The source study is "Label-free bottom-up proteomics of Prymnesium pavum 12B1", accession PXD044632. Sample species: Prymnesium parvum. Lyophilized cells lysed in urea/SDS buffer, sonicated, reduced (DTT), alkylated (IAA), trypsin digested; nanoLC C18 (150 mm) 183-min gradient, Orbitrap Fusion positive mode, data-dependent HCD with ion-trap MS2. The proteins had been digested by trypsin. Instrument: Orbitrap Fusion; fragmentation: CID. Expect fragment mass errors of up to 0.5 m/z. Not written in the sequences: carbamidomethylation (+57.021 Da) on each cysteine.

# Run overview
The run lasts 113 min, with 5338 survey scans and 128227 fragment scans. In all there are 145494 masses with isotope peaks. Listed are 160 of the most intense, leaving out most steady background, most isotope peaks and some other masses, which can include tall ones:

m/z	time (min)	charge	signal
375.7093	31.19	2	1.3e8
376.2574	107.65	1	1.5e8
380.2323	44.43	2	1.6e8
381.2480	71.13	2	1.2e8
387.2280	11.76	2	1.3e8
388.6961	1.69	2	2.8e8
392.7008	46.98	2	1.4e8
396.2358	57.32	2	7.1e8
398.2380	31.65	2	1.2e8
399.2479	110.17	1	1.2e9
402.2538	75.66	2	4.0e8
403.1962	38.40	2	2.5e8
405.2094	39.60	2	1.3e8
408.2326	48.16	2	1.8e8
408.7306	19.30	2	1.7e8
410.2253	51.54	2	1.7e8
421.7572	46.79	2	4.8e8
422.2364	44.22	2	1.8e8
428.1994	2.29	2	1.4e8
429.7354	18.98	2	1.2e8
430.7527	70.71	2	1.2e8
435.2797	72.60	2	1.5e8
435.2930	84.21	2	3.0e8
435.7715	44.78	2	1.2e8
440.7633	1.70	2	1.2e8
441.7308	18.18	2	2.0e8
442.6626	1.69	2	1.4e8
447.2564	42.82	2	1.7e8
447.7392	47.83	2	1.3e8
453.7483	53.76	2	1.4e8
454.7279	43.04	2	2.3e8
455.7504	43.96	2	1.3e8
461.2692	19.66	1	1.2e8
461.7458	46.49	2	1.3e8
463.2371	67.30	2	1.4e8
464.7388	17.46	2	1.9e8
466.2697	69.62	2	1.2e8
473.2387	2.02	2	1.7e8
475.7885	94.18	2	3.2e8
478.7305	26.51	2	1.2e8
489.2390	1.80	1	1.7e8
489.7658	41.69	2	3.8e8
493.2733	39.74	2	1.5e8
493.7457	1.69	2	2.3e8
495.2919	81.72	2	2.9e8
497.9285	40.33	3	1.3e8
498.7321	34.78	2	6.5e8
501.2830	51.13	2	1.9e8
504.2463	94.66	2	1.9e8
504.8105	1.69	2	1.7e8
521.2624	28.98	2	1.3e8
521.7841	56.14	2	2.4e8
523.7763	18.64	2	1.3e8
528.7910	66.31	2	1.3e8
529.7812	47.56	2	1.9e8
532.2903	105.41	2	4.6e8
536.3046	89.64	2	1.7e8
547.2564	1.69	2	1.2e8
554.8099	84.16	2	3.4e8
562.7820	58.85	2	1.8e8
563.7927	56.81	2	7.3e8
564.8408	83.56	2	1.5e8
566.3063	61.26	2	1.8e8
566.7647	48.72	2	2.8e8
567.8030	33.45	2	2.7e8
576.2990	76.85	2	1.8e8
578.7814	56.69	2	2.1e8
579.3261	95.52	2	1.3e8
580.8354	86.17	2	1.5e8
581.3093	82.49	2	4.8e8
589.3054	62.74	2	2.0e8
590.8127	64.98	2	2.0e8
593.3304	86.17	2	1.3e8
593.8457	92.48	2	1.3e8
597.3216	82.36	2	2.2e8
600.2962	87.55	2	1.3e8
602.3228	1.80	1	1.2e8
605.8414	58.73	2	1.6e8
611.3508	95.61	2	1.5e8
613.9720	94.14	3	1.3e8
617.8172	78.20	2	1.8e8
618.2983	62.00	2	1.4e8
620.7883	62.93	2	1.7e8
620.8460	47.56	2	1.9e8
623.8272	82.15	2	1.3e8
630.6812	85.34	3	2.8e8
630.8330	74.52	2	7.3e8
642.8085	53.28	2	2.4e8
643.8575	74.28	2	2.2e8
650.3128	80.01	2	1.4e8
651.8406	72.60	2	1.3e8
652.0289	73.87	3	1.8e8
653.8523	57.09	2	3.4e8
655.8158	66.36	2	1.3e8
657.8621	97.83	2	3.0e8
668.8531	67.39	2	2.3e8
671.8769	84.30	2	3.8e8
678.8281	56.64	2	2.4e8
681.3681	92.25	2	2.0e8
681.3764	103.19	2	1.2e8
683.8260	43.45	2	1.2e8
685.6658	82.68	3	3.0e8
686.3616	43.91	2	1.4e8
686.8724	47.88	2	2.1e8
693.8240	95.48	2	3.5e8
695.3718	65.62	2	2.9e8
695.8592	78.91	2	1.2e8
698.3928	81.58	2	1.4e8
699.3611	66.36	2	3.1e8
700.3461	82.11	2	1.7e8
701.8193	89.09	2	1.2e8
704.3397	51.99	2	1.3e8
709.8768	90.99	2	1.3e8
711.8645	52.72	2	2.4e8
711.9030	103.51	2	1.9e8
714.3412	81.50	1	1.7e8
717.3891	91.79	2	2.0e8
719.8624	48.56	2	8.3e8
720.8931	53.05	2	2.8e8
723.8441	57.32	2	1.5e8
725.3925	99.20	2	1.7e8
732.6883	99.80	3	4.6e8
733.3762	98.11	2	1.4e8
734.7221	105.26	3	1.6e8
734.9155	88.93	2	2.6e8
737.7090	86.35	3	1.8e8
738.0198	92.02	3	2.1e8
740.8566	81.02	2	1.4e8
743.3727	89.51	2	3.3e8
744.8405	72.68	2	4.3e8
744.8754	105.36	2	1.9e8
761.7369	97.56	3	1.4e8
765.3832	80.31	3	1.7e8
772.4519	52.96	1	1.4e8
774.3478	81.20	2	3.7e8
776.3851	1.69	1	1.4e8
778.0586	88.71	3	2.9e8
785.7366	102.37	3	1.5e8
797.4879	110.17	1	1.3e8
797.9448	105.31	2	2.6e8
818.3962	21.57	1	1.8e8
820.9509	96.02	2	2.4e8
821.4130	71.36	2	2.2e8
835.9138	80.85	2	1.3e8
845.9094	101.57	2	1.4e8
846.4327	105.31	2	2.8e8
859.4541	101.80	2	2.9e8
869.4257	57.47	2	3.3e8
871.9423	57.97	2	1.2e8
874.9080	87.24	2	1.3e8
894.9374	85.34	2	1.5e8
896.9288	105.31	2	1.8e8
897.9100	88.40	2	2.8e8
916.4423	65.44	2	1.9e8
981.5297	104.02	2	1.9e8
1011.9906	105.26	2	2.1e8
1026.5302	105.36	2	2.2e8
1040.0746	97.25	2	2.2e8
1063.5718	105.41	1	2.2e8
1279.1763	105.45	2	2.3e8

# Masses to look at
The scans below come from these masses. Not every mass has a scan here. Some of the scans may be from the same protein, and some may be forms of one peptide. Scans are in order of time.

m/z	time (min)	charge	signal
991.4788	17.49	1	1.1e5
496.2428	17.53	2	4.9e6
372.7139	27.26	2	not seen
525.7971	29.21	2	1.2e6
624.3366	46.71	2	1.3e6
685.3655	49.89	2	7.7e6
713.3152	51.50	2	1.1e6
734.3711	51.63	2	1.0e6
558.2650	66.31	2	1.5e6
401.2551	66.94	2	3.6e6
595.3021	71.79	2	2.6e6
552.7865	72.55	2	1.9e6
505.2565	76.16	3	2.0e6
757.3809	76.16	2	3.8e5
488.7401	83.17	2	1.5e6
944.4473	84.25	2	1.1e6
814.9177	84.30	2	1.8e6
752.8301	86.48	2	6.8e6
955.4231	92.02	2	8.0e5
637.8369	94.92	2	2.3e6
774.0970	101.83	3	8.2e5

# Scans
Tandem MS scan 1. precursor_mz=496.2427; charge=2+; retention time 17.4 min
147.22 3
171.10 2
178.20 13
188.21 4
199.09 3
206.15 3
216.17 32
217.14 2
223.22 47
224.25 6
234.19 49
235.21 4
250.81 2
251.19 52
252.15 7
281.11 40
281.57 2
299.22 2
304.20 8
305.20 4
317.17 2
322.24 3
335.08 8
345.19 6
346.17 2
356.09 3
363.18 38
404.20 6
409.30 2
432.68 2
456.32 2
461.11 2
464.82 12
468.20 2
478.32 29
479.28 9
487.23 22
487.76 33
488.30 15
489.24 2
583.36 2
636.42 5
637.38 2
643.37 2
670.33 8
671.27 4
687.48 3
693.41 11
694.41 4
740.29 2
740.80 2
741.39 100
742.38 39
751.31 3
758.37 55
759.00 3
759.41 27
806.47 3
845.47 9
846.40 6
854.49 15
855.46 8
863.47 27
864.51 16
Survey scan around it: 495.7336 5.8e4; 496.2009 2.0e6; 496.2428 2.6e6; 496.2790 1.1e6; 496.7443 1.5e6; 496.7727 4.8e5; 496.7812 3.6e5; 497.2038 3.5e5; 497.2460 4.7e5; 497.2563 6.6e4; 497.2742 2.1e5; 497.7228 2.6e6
Call: HIASFSDSK
Estimated confidence: 99%
Could also be: none in contention
Protein: Elongation factor 1-beta (AB1Y20_000683, A0AB34K8Q3)
Marked peaks:
m/z 741.39: y7
m/z 758.37: b7
m/z 251.19: b2
m/z 234.19: y2
m/z 223.22: a2
m/z 742.38: y7 M+1
m/z 216.17: y2-H2O
m/z 487.23: p-H2O++
m/z 854.49: y8
m/z 845.47: b8
m/z 670.33: y6
m/z 855.46: y8 M+1
m/z 304.20: b3-H2O
m/z 846.40: b8 M+1
m/z 671.27: y6 M+1
m/z 147.22: y1
m/z 322.24: b3
m/z 643.37: b6
m/z 583.36: y5
m/z 409.30: b4

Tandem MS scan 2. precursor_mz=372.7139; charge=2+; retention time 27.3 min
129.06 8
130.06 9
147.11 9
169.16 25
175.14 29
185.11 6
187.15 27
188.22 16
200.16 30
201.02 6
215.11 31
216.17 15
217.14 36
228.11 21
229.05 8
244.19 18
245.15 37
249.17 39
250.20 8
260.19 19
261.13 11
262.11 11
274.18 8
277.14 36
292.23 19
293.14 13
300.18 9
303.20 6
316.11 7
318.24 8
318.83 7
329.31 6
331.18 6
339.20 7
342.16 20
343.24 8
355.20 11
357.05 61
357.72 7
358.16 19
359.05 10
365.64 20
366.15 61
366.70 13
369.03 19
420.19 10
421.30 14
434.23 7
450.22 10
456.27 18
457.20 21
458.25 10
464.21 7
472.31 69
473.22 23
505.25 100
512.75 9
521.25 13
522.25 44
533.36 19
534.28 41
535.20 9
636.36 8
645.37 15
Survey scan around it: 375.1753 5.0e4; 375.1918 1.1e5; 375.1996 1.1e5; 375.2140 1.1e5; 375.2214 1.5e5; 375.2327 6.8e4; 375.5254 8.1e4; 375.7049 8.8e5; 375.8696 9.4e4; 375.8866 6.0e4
Call: unknown

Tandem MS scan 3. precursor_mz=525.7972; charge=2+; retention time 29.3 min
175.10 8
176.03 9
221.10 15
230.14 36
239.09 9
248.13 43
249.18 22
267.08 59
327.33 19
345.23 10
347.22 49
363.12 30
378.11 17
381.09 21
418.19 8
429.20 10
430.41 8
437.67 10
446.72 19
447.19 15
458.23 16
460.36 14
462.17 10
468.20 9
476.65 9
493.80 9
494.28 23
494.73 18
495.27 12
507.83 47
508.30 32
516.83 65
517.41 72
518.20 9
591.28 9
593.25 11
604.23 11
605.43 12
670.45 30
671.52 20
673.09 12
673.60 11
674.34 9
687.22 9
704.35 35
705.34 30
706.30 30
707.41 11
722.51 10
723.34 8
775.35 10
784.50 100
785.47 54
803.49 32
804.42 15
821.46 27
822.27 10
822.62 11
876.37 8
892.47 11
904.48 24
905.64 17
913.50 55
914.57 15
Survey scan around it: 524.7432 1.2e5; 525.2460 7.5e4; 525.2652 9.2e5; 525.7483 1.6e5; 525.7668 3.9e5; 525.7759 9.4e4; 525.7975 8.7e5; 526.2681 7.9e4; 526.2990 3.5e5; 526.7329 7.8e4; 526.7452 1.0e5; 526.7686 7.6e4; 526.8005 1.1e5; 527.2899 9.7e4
Call: HENPLIVTK
Estimated confidence: 99%
Could also be: none in contention
Protein: arginine--tRNA ligase (AB1Y20_016477, A0AB34IFZ3)
Marked peaks:
m/z 784.50: y7
m/z 516.83: p-H2O++
m/z 267.08: b2
m/z 913.50: y8
m/z 785.47: y7 M+1
m/z 347.22: y3
m/z 248.13: y2
m/z 704.35: b6
m/z 803.49: b7
m/z 670.45: y6
m/z 363.12: b3-H2O
m/z 904.48: b8
m/z 381.09: b3
m/z 905.64: b8 M+1
m/z 804.42: b7 M+1
m/z 914.57: y8 M+1
m/z 460.36: y4
m/z 591.28: b5
m/z 239.09: a2

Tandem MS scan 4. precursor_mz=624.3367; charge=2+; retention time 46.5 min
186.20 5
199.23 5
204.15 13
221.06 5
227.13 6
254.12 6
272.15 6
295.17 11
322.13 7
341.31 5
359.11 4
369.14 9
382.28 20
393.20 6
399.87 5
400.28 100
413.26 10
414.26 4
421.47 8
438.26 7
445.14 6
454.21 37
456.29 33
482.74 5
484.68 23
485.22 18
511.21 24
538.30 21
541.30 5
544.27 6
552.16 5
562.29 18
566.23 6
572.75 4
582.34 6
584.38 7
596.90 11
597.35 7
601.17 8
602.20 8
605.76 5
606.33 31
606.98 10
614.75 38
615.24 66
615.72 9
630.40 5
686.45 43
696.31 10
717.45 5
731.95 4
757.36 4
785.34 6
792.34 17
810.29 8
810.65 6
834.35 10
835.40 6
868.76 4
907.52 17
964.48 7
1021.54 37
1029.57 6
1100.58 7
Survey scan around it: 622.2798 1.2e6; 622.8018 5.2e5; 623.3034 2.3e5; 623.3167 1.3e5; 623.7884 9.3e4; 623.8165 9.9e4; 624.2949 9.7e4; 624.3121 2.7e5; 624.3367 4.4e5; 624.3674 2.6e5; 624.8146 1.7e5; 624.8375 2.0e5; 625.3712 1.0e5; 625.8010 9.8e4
Call: LLGGPPEQPSPR
Estimated confidence: 99%
Could also be: none in contention
Protein: RGS domain-containing protein (AB1Y20_021435, A0AB34JM30)
Marked peaks:
m/z 615.24: p-H2O++
m/z 454.21: y8++
m/z 1021.54: y10
m/z 456.29: y4
m/z 511.21: y10++
m/z 907.52: y8
m/z 792.34: b8 or y7-H2O
m/z 696.31: y6-NH3
m/z 810.29: y7
m/z 584.38: y5
m/z 964.48: y9
m/z 272.15: y2
m/z 227.13: b2
m/z 254.12: y2-H2O
m/z 482.74: y9++
m/z 199.23: a2
m/z 359.11: y3

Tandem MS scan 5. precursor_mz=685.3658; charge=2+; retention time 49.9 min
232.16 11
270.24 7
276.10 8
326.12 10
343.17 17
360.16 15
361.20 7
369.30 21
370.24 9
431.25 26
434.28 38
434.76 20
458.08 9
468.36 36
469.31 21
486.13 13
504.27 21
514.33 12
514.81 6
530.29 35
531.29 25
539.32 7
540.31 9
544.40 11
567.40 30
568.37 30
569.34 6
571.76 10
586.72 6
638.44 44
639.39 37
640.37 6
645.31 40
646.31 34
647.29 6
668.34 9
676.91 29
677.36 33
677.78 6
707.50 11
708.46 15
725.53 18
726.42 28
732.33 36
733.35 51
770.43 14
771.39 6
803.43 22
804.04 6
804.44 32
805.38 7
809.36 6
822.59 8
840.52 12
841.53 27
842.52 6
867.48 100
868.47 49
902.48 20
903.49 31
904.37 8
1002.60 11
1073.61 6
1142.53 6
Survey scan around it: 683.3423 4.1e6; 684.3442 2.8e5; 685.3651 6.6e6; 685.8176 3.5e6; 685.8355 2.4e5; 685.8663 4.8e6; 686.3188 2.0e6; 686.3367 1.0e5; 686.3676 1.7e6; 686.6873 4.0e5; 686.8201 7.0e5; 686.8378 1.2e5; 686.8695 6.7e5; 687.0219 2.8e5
Call: VVVAVVASDPDNGK
Estimated confidence: 99%
Could also be: none in contention
Protein: Elongation factor 1-beta (AB1Y20_000683, A0AB34K8Q3)
Marked peaks:
m/z 638.44: b7
m/z 645.31: y6
m/z 732.33: y7
m/z 468.36: b5
m/z 530.29: y5
m/z 567.40: b6
m/z 803.43: y8
m/z 369.30: b4
m/z 902.48: y9
m/z 725.53: b8
m/z 840.52: b9
m/z 707.50: b8-H2O
m/z 822.59: b9-H2O
m/z 270.24: a3
m/z 539.32: a6

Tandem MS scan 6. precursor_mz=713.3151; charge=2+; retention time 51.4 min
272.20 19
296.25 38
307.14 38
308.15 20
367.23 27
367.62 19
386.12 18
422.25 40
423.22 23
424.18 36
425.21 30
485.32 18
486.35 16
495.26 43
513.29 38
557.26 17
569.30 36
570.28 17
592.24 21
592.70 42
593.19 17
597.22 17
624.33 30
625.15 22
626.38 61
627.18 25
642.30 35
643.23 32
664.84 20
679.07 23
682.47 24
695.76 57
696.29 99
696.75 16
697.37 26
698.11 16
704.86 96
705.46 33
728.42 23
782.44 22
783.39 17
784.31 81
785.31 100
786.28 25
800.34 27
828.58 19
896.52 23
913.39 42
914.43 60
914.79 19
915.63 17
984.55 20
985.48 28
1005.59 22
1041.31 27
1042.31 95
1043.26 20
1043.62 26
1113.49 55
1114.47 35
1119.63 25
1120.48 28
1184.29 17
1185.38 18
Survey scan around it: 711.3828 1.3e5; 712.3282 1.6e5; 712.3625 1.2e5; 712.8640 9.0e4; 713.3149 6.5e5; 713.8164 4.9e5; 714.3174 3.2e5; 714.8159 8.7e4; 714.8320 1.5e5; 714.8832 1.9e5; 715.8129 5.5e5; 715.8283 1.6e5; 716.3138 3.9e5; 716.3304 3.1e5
Call: ELAAGAEGTGFDCK
Estimated confidence: 99%
Could also be: none in contention
Protein: Ubiquitin carboxyl-terminal hydrolase (AB1Y20_005665, A0AB34J4S8)
Marked peaks:
m/z 784.31: y7
m/z 626.38: y5
m/z 495.26: b6-H2O
m/z 913.39: y8
m/z 422.25: y3
m/z 296.25: b3-H2O
m/z 307.14: y2
m/z 513.29: b6
m/z 569.30: y4
m/z 424.18: b5-H2O
m/z 642.30: b7
m/z 624.33: b7-H2O
m/z 367.23: b4-H2O
m/z 1041.31: y10
m/z 800.34: b9
m/z 1119.63: b12
m/z 782.44: b9-H2O
m/z 592.24: y12++
m/z 984.55: y9
m/z 485.32: a6
m/z 570.28: y4 M+1

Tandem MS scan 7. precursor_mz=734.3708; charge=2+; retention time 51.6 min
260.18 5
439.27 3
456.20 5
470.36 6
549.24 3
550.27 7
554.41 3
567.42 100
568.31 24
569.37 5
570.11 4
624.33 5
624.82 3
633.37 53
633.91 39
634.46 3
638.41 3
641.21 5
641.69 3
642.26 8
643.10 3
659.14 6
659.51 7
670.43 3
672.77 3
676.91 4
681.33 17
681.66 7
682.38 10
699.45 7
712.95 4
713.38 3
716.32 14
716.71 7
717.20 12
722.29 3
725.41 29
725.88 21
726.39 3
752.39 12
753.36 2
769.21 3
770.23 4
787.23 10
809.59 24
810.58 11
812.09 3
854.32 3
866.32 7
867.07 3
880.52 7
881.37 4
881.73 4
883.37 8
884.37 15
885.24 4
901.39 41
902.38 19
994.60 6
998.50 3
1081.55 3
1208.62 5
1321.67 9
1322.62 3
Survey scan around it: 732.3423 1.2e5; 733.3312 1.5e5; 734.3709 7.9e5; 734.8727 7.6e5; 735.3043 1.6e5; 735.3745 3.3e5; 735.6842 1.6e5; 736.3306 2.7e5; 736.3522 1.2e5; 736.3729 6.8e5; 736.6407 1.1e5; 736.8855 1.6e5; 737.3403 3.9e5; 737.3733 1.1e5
Call: DSPSSNAGANPPLLK
Estimated confidence: 99%
Could also be: none in contention
Protein: Ubiquitin carboxyl-terminal hydrolase (AB1Y20_005665, A0AB34J4S8)
Marked peaks:
m/z 567.42: y5
m/z 633.37: y13++
m/z 901.39: b10
m/z 725.41: p-H2O++
m/z 809.59: y8
m/z 568.31: y5 M+1
m/z 902.38: b10 M+1
m/z 681.33: y6
m/z 884.37: b10-NH3
m/z 716.32: b8
m/z 752.39: y7
m/z 810.58: y8 M+1
m/z 787.23: b9
m/z 1321.67: b14
m/z 883.37: b10-H2O
m/z 642.26: b7-NH3
m/z 880.52: y9
m/z 994.60: y10
m/z 470.36: y4
m/z 659.14: b7
m/z 456.20: b5-H2O
m/z 1208.62: b13
m/z 641.21: b7-H2O
m/z 260.18: y2
m/z 570.11: b6-H2O
m/z 676.91: y14++
m/z 881.37: y9 M+1
m/z 770.23: b9-NH3
m/z 885.24: b10-NH3 M+1
m/z 643.10: b7-NH3 M+1
m/z 1081.55: y11
m/z 1322.62: b14 M+1
m/z 998.50: b11
m/z 769.21: b9-H2O
m/z 753.36: y7 M+1

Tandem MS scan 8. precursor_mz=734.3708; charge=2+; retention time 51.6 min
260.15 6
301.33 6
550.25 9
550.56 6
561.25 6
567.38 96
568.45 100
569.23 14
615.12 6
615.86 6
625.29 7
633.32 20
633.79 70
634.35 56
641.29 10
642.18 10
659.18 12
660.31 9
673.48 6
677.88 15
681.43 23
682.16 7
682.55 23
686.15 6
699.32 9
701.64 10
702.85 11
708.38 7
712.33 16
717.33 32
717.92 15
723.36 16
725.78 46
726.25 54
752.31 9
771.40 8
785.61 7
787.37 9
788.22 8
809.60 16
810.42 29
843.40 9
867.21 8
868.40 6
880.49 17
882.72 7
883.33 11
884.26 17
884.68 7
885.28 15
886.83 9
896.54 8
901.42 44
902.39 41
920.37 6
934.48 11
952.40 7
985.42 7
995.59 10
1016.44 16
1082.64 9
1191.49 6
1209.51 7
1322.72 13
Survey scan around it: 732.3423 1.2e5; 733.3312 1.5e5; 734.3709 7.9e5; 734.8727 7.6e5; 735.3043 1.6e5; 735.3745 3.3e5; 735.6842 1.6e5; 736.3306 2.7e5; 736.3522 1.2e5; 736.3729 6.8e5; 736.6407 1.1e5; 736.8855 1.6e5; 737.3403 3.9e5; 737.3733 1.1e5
Same precursor as scan 7 and at about the same time. The peaks in common include scan 7's b9, b10, y2, y5, y6, y8, y9 and y13++.
Call: DSPSSNAGANPPLLK
Estimated confidence: 99%
Could also be: none in contention
Protein: Ubiquitin carboxyl-terminal hydrolase (AB1Y20_005665, A0AB34J4S8)
Marked peaks:
m/z 567.38: y5
m/z 633.79: y13++
m/z 726.25: p-NH3++
m/z 725.78: p-H2O++
m/z 901.42: b10
m/z 681.43: y6
m/z 880.49: y9
m/z 884.26: b10-NH3
m/z 809.60: y8
m/z 659.18: b7
m/z 883.33: b10-H2O
m/z 641.29: b7-H2O
m/z 699.32: b8-NH3
m/z 787.37: b9
m/z 1191.49: b13-NH3
m/z 260.15: y2

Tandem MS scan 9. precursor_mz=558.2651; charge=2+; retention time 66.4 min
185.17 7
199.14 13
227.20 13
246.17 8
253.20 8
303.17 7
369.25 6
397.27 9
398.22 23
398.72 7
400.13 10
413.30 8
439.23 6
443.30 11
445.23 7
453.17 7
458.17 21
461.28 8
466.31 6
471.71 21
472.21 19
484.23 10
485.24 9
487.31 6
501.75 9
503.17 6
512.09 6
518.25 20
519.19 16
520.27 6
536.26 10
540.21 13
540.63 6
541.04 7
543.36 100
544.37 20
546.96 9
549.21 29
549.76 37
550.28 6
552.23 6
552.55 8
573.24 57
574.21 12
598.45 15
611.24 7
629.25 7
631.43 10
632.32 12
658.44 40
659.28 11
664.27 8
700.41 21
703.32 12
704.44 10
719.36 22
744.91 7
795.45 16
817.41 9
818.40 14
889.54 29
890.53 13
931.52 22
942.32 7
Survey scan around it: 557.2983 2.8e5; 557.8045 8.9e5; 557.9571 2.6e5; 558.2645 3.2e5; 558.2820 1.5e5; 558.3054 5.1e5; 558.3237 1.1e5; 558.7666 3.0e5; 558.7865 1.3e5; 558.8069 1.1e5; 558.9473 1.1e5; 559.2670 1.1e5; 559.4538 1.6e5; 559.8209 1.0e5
Call: [Acetyl]-MFHDPAVTR
Estimated confidence: 98%
Could also be: none in contention
Protein: arginine--tRNA ligase (AB1Y20_016477, A0AB34IFZ3)
Marked peaks:
m/z 543.36: y5
m/z 573.24: b4
m/z 658.44: y6
m/z 549.76: p-H2O++
m/z 398.22: y7++
m/z 458.17: b3
m/z 544.37: y5 M+1
m/z 795.45: y7
m/z 574.21: b4 M+1
m/z 659.28: y6 M+1
m/z 303.17: b2-H2O

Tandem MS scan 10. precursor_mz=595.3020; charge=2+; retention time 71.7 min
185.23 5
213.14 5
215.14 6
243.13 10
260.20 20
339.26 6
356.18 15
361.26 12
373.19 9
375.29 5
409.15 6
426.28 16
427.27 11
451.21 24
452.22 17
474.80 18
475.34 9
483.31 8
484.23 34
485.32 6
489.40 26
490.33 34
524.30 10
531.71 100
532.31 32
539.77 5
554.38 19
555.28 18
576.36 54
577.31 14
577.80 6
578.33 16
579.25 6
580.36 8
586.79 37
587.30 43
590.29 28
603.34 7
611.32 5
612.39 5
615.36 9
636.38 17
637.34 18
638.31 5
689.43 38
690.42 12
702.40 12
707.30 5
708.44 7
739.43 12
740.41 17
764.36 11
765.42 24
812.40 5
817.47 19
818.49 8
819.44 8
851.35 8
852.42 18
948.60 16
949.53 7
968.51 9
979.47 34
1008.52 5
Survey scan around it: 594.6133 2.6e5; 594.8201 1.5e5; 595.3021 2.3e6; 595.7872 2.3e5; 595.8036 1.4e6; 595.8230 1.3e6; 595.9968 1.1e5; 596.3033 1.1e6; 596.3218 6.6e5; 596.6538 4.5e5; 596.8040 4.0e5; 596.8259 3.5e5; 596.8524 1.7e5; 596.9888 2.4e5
Call: GAPLSGAGKPMGF
Estimated confidence: 99%
Could also be: none in contention
Protein: 6,7-dimethyl-8-ribityllumazine synthase (AB1Y20_005111, A0AB34J4E5)
Marked peaks:
m/z 531.71: y11++
m/z 484.23: b11++
m/z 451.21: y4
m/z 554.38: b7
m/z 636.38: y6
m/z 426.28: b5
m/z 739.43: b9
m/z 764.36: y8
m/z 483.31: b6
m/z 851.35: y9
m/z 819.44: b10-NH3
m/z 339.26: b4
m/z 707.30: y7
m/z 611.32: b8

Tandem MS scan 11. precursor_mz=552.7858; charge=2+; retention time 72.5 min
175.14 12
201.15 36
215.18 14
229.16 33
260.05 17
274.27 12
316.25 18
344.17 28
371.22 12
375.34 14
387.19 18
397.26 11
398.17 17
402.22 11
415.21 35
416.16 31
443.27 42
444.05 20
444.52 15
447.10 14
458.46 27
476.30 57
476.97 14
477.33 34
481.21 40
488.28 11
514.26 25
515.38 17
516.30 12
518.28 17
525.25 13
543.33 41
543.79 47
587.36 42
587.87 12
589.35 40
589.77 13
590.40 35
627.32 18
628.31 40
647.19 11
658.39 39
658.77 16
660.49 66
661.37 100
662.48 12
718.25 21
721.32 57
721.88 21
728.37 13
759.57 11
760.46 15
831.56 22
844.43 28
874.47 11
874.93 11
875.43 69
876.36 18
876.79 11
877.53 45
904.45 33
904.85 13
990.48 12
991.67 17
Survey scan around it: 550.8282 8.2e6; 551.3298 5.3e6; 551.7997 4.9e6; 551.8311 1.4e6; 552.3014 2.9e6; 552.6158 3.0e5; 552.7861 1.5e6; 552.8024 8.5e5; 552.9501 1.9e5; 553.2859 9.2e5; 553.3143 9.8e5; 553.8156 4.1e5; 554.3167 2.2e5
Call: LSDMAEALVR
Estimated confidence: 99%
Could also be: none in contention
Protein: RGS domain-containing protein (AB1Y20_021435, A0AB34JM30)
Marked peaks:
m/z 543.79: p-H2O++
m/z 587.36: y5
m/z 658.39: y6
m/z 201.15: b2
m/z 904.45: y8
m/z 458.46: y4
m/z 718.25: b7
m/z 316.25: b3
m/z 387.19: y3
m/z 518.28: b5
m/z 447.10: b4
m/z 274.27: y2
m/z 175.14: y1
m/z 647.19: b6

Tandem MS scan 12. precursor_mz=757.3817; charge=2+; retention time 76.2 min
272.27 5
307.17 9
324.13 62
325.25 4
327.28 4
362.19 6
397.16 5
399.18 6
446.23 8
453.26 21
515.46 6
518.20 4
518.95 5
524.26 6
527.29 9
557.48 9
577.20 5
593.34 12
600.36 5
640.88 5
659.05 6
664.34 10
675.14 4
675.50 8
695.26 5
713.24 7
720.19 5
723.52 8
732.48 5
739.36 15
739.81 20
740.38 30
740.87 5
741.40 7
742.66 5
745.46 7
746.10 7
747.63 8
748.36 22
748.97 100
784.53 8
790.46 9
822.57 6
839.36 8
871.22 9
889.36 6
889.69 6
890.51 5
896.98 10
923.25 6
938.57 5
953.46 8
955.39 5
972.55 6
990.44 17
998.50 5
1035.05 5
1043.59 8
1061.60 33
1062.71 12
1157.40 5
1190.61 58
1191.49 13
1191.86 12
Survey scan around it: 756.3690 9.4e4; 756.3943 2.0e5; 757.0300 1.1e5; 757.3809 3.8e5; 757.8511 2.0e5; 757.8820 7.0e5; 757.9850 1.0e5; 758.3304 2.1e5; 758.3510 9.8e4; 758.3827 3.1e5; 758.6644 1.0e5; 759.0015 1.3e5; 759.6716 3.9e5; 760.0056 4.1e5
Call: WHEATVDSLISGAK
Estimated confidence: 99%
Could also be: none in contention
Protein: 6,7-dimethyl-8-ribityllumazine synthase (AB1Y20_005111, A0AB34J4E5)
Marked peaks:
m/z 324.13: b2
m/z 1190.61: y12
m/z 1061.60: y11
m/z 748.36: p-H2O++
m/z 453.26: b3
m/z 990.44: y10
m/z 1191.49: y12 M+1
m/z 1062.71: y11 M+1
m/z 664.34: y13++
m/z 307.17: b2-NH3
m/z 790.46: y8
m/z 839.36: b7
m/z 675.50: y7
m/z 1043.59: y11-H2O
m/z 524.26: b4
m/z 362.19: y4
m/z 972.55: y10-H2O

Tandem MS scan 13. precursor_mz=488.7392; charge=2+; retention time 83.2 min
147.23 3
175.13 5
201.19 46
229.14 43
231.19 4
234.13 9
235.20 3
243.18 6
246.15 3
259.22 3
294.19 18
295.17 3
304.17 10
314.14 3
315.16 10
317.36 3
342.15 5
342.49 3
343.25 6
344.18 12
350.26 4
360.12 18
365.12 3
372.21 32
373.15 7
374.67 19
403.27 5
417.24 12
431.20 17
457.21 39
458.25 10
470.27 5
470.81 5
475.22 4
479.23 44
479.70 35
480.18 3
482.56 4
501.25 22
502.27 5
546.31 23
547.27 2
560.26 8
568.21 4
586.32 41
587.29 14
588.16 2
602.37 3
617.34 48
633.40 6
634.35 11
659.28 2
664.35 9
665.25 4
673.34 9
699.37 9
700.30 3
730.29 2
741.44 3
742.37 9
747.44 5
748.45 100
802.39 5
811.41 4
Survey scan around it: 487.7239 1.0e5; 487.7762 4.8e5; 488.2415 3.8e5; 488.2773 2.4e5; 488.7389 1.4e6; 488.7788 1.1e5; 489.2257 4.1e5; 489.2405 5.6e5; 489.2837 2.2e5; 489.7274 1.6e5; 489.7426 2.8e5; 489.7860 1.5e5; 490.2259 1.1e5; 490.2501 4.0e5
Call: DIMAELER
Estimated confidence: 99%
Could also be: none in contention
Protein: Ubiquitin carboxyl-terminal hydrolase (AB1Y20_005665, A0AB34J4S8)
Marked peaks:
m/z 748.45: y6
m/z 617.34: y5
m/z 201.19: a2
m/z 229.14: b2
m/z 479.70: p-H2O++
m/z 546.31: y4
m/z 374.67: y6++
m/z 360.12: b3
m/z 431.20: b4
m/z 417.24: y3
m/z 304.17: y2
m/z 673.34: b6
m/z 560.26: b5
m/z 342.15: b3-H2O
m/z 802.39: b7
m/z 175.13: y1
m/z 730.29: y6-H2O
m/z 547.27: y4 M+1

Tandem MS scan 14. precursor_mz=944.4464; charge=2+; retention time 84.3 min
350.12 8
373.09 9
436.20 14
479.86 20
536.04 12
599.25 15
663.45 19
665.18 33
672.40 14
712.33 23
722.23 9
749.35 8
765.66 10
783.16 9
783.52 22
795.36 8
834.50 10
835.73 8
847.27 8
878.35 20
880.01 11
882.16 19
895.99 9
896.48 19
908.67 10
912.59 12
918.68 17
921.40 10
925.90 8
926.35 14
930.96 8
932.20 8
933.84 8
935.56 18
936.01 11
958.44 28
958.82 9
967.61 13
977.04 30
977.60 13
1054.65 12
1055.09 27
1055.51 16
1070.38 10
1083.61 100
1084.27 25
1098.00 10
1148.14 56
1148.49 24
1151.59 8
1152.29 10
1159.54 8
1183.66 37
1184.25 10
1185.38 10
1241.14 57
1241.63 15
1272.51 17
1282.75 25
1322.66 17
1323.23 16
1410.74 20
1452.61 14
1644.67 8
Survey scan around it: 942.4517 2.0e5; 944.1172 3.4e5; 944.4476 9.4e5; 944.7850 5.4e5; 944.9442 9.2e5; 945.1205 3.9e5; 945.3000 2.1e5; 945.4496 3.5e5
Call: AGADYQNNSALALYGTMK
Estimated confidence: 99%
Could also be: none in contention
Protein: arginine--tRNA ligase (AB1Y20_016477, A0AB34IFZ3)
Marked peaks:
m/z 1282.75: y12
m/z 712.33: y6
m/z 783.52: y7
m/z 1410.74: y13
m/z 896.48: y8
m/z 935.56: p-H2O++
m/z 1272.51: b13-NH3
m/z 599.25: y5
m/z 1452.61: b14
m/z 436.20: y4
m/z 967.61: y9
m/z 1054.65: y10
m/z 921.40: b9
m/z 834.50: b8
m/z 1159.54: b12-NH3
m/z 1151.59: y11-NH3

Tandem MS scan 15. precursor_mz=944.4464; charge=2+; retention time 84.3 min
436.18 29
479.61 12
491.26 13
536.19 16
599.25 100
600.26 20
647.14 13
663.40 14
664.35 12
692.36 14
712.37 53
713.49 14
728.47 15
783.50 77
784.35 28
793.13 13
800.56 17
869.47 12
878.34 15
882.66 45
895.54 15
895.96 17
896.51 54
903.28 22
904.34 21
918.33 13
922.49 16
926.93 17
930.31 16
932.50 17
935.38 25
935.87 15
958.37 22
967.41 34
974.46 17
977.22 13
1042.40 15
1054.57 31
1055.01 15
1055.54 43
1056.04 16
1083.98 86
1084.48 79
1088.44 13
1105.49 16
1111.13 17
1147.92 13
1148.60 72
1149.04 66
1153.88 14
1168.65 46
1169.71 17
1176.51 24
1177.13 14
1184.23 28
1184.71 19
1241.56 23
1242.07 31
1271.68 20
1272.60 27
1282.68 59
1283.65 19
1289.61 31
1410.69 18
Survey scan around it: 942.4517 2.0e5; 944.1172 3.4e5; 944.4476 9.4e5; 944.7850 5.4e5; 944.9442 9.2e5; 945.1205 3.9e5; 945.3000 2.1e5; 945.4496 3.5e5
Same precursor as scan 14 and at about the same time. Shared peaks include that scan's y5, y6, y7, y8, y9, y10, y12 and y13.
Call: AGADYQNNSALALYGTMK
Estimated confidence: 99%
Could also be: none in contention
Protein: arginine--tRNA ligase (AB1Y20_016477, A0AB34IFZ3)
Marked peaks:
m/z 599.25: y5
m/z 783.50: y7
m/z 1282.68: y12
m/z 896.51: y8
m/z 712.37: y6
m/z 1168.65: y11
m/z 967.41: y9
m/z 1289.61: b13
m/z 1054.57: y10
m/z 436.18: y4
m/z 784.35: y7 M+1
m/z 1272.60: b13-NH3
m/z 935.38: p-H2O++
m/z 1176.51: b12
m/z 903.28: b9-H2O
m/z 1271.68: b13-H2O
m/z 600.26: y5 M+1
m/z 1283.65: y12 M+1
m/z 1410.69: y13
m/z 1169.71: y11 M+1
m/z 974.46: b10-H2O
m/z 1105.49: b11
m/z 692.36: a7
m/z 713.49: y6 M+1
m/z 1088.44: b11-NH3

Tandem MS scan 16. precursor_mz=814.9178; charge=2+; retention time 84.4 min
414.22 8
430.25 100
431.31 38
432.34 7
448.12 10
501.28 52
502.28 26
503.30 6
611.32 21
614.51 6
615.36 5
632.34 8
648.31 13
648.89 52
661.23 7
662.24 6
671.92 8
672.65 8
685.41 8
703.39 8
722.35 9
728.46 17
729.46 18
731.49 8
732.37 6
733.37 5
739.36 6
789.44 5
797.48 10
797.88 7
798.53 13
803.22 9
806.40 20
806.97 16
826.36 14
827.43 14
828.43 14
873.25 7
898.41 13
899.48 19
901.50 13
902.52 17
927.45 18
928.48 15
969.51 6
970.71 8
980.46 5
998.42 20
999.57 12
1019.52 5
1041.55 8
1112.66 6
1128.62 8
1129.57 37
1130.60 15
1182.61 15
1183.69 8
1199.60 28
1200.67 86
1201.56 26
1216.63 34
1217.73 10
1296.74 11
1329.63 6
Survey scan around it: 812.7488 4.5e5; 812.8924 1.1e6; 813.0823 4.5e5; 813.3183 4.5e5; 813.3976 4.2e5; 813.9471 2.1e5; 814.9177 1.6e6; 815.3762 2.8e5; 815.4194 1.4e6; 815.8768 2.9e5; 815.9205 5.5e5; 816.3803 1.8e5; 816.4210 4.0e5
Call: DAFPSAAAAVNIAPTGR
Estimated confidence: 99%
Could also be: none in contention
Protein: arginine--tRNA ligase (AB1Y20_016477, A0AB34IFZ3)
Marked peaks:
m/z 430.25: y4
m/z 501.28: y5
m/z 431.31: y4 M+1
m/z 1199.60: b13
m/z 998.42: b11-NH3
m/z 728.46: y7
m/z 1182.61: b13-NH3
m/z 827.43: y8
m/z 648.31: y14++
m/z 901.50: b10
m/z 898.41: y9
m/z 999.57: b11-NH3 M+1
m/z 1296.74: b14
m/z 1183.69: b13-NH3 M+1
m/z 414.22: y8++ or b4-NH3
m/z 1128.62: b12
m/z 731.49: b8
m/z 632.34: a7
m/z 703.39: a8
m/z 969.51: y10
m/z 614.51: y6

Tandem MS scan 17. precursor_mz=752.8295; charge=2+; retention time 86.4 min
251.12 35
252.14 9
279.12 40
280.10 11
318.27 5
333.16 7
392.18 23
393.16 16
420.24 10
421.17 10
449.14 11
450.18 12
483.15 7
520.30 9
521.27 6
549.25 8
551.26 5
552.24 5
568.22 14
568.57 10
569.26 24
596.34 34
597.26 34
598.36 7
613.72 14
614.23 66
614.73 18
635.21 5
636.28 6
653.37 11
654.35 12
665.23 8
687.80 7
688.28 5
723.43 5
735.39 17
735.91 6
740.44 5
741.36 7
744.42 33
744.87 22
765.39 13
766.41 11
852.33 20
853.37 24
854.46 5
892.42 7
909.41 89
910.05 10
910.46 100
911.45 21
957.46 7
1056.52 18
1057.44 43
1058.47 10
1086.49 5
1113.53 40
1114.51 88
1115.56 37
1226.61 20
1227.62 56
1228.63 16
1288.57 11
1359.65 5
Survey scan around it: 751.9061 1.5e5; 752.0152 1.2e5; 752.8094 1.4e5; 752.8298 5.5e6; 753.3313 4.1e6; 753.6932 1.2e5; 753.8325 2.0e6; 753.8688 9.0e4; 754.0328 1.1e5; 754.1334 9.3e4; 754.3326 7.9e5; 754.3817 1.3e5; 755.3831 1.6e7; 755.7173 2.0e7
Call: MFLGFGSTDESDAK
Estimated confidence: 99%
Could also be: none in contention
Protein: 6,7-dimethyl-8-ribityllumazine synthase (AB1Y20_005111, A0AB34J4E5)
Marked peaks:
m/z 909.41: y9
m/z 614.23: y12++
m/z 1113.53: y11
m/z 279.12: b2
m/z 251.12: a2
m/z 596.34: b5
m/z 392.18: b3
m/z 852.33: y8
m/z 1226.61: y12
m/z 1056.52: y10
m/z 765.39: y7
m/z 449.14: b4
m/z 653.37: b6
m/z 421.17: a4
m/z 420.24: y4
m/z 549.25: y5
m/z 687.80: y13++
m/z 892.42: y9-NH3
m/z 333.16: y3
m/z 636.28: b6-NH3
m/z 723.43: b7-NH3
m/z 635.21: b6-H2O
m/z 740.44: b7

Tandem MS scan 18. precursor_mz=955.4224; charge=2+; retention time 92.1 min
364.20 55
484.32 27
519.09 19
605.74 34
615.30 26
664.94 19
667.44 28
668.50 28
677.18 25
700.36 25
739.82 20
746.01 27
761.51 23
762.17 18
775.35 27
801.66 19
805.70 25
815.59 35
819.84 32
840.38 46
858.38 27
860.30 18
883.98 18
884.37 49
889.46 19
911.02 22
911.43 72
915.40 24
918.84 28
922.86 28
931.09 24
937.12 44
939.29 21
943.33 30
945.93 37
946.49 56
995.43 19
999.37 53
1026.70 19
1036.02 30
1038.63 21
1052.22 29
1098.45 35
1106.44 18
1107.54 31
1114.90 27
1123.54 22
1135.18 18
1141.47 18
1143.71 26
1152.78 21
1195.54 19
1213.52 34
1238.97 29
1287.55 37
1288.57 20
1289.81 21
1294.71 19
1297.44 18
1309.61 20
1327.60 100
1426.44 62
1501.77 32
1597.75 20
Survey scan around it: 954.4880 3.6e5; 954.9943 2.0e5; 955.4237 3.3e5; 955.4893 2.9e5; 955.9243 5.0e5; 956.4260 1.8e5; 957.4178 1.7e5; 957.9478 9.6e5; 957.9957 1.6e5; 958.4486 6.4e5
Call: GVDVIVNDVDDCAEFDK
Estimated confidence: 99%
Could also be: none in contention
Protein: RGS domain-containing protein (AB1Y20_021435, A0AB34JM30)
Marked peaks:
m/z 1327.60: y11
m/z 911.43: b9
m/z 1426.44: y12
m/z 946.49: p-H2O++
m/z 999.37: y8
m/z 884.37: y7
m/z 1098.45: y9
m/z 1213.52: y10
m/z 1501.77: b14
m/z 819.84: y14++
m/z 484.32: b5
m/z 1123.54: b11-H2O
m/z 1309.61: y11-H2O
m/z 1195.54: y10-H2O
m/z 1026.70: b10
m/z 1141.47: b11

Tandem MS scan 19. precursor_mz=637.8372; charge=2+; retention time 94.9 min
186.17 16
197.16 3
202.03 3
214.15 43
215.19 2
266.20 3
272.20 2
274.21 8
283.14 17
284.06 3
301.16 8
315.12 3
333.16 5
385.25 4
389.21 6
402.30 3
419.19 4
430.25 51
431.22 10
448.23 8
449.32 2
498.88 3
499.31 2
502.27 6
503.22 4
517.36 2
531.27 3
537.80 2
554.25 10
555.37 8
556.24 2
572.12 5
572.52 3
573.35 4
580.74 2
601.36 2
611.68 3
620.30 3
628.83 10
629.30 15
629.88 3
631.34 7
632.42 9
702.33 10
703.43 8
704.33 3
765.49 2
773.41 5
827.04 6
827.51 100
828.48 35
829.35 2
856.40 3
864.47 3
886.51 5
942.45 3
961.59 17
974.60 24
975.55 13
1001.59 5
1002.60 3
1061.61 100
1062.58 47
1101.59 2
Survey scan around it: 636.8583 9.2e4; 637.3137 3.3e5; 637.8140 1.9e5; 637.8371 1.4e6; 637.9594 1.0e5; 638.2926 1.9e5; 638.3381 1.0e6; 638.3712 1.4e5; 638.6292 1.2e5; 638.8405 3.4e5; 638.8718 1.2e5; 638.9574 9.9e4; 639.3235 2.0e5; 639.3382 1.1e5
Call: NVSFPEVLDVR
Estimated confidence: 99%
Could also be: none in contention
Protein: Ubiquitin carboxyl-terminal hydrolase (AB1Y20_005665, A0AB34J4S8)
Marked peaks:
m/z 1061.61: y9
m/z 827.51: y7
m/z 430.25: b4-H2O
m/z 1062.58: y9 M+1
m/z 214.15: b2
m/z 828.48: y7 M+1
m/z 974.60: y8
m/z 283.14: b3-H2O
m/z 186.17: a2
m/z 975.55: y8 M+1
m/z 628.83: p-H2O++
m/z 274.21: y2
m/z 301.16: b3
m/z 448.23: b4
m/z 389.21: y3
m/z 502.27: y4
m/z 1001.59: b9
m/z 773.41: b7
m/z 886.51: b8
m/z 197.16: b2-NH3
m/z 1002.60: b9 M+1
m/z 531.27: y9++
m/z 449.32: b4 M+1
m/z 601.36: y5

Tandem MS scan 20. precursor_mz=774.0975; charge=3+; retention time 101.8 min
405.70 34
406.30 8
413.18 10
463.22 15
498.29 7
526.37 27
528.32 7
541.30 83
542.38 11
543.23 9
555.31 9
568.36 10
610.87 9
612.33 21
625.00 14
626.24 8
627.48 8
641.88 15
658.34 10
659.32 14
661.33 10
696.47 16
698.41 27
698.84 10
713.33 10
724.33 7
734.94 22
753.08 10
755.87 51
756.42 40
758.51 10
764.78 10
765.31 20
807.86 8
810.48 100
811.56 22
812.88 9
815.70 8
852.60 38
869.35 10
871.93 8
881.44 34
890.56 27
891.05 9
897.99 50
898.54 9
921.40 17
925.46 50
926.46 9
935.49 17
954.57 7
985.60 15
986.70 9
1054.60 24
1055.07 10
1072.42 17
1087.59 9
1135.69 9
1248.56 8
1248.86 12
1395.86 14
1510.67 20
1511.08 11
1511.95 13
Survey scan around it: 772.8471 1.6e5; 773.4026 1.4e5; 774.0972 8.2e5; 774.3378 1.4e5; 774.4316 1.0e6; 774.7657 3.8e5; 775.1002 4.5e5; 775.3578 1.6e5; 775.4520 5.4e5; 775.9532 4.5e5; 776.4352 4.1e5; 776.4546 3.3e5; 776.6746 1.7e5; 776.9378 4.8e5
Call: VIEALGIRPSVLFDPTAPPAEK
Estimated confidence: 99%
Could also be: none in contention
Protein: 30S ribosomal protein S15 (AB1Y20_021735, A0AB34JME1)
Marked peaks:
m/z 810.48: y8
m/z 541.30: y5
m/z 755.87: b14++
m/z 897.99: y17++
m/z 925.46: y9
m/z 852.60: b8
m/z 881.44: b17-H2O++
m/z 405.70: y8++
m/z 890.56: b17++
m/z 526.37: b5
m/z 698.41: b13++
m/z 1054.60: y20++ or y10-H2O
m/z 811.56: y8 M+1
m/z 734.94: y14++
m/z 612.33: y6
m/z 1072.42: y10
m/z 696.47: b7
m/z 463.22: y9++
m/z 625.00: b12++
m/z 1395.86: b13
m/z 1248.86: b12
m/z 542.38: y5 M+1
m/z 869.35: y16++
m/z 568.36: b11++
m/z 413.18: b4
m/z 713.33: y7
m/z 1087.59: b21++
m/z 1135.69: b11
m/z 812.88: y15++
m/z 555.31: a6
m/z 926.46: y9 M+1
m/z 498.29: a5
m/z 954.57: y18++

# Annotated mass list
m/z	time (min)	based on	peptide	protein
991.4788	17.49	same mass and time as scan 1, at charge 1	HIASFSDSK	Elongation factor 1-beta (A0AB34K8Q3)
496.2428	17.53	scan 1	HIASFSDSK	Elongation factor 1-beta (A0AB34K8Q3)
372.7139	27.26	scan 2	unlabelled	-
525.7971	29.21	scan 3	HENPLIVTK	arginine--tRNA ligase (A0AB34IFZ3)
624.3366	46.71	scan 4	LLGGPPEQPSPR	RGS domain-containing protein (A0AB34JM30)
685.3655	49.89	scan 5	VVVAVVASDPDNGK	Elongation factor 1-beta (A0AB34K8Q3)
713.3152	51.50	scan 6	ELAAGAEGTGFDCK	Ubiquitin carboxyl-terminal hydrolase (A0AB34J4S8)
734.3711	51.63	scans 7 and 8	DSPSSNAGANPPLLK	Ubiquitin carboxyl-terminal hydrolase (A0AB34J4S8)
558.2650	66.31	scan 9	[Acetyl]-MFHDPAVTR	arginine--tRNA ligase (A0AB34IFZ3)
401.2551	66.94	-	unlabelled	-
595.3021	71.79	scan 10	GAPLSGAGKPMGF	6,7-dimethyl-8-ribityllumazine synthase (A0AB34J4E5)
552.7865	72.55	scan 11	LSDMAEALVR	RGS domain-containing protein (A0AB34JM30)
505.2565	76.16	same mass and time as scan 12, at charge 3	WHEATVDSLISGAK	6,7-dimethyl-8-ribityllumazine synthase (A0AB34J4E5)
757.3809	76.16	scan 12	WHEATVDSLISGAK	6,7-dimethyl-8-ribityllumazine synthase (A0AB34J4E5)
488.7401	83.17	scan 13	DIMAELER	Ubiquitin carboxyl-terminal hydrolase (A0AB34J4S8)
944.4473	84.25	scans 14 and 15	AGADYQNNSALALYGTMK	arginine--tRNA ligase (A0AB34IFZ3)
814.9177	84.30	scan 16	DAFPSAAAAVNIAPTGR	arginine--tRNA ligase (A0AB34IFZ3)
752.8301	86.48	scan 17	MFLGFGSTDESDAK	6,7-dimethyl-8-ribityllumazine synthase (A0AB34J4E5)
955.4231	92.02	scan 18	GVDVIVNDVDDCAEFDK	RGS domain-containing protein (A0AB34JM30)
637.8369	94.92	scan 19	NVSFPEVLDVR	Ubiquitin carboxyl-terminal hydrolase (A0AB34J4S8)
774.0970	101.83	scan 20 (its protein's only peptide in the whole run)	VIEALGIRPSVLFDPTAPPAEK	30S ribosomal protein S15 (A0AB34JME1) (rests on one peptide)

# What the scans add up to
- Scans 1 and 5: 2 peptides of Elongation factor 1-beta (AB1Y20_000683, A0AB34K8Q3). These scans cover residues 52-60 and 266-279 of its 326 residues.
- Scans 3, 9, 14, 15 and 16: 4 peptides of arginine--tRNA ligase (AB1Y20_016477, A0AB34IFZ3). These scans cover residues 1-9, 80-114 and 371-379 of its 661 residues.
- Scans 4, 11 and 18: 3 peptides of RGS domain-containing protein (AB1Y20_021435, A0AB34JM30). These scans cover residues 79-90, 174-183 and 261-277 of its 347 residues.
- Scans 6, 7, 8, 13 and 19: 4 peptides of Ubiquitin carboxyl-terminal hydrolase (AB1Y20_005665, A0AB34J4S8). These scans cover residues 154-161, 241-255, 368-378 and 441-454 of its 533 residues.
- Scans 10, 12 and 17: 3 peptides of 6,7-dimethyl-8-ribityllumazine synthase (AB1Y20_005111, A0AB34J4E5). These scans cover residues 54-67 and 192-218 of its 218 residues.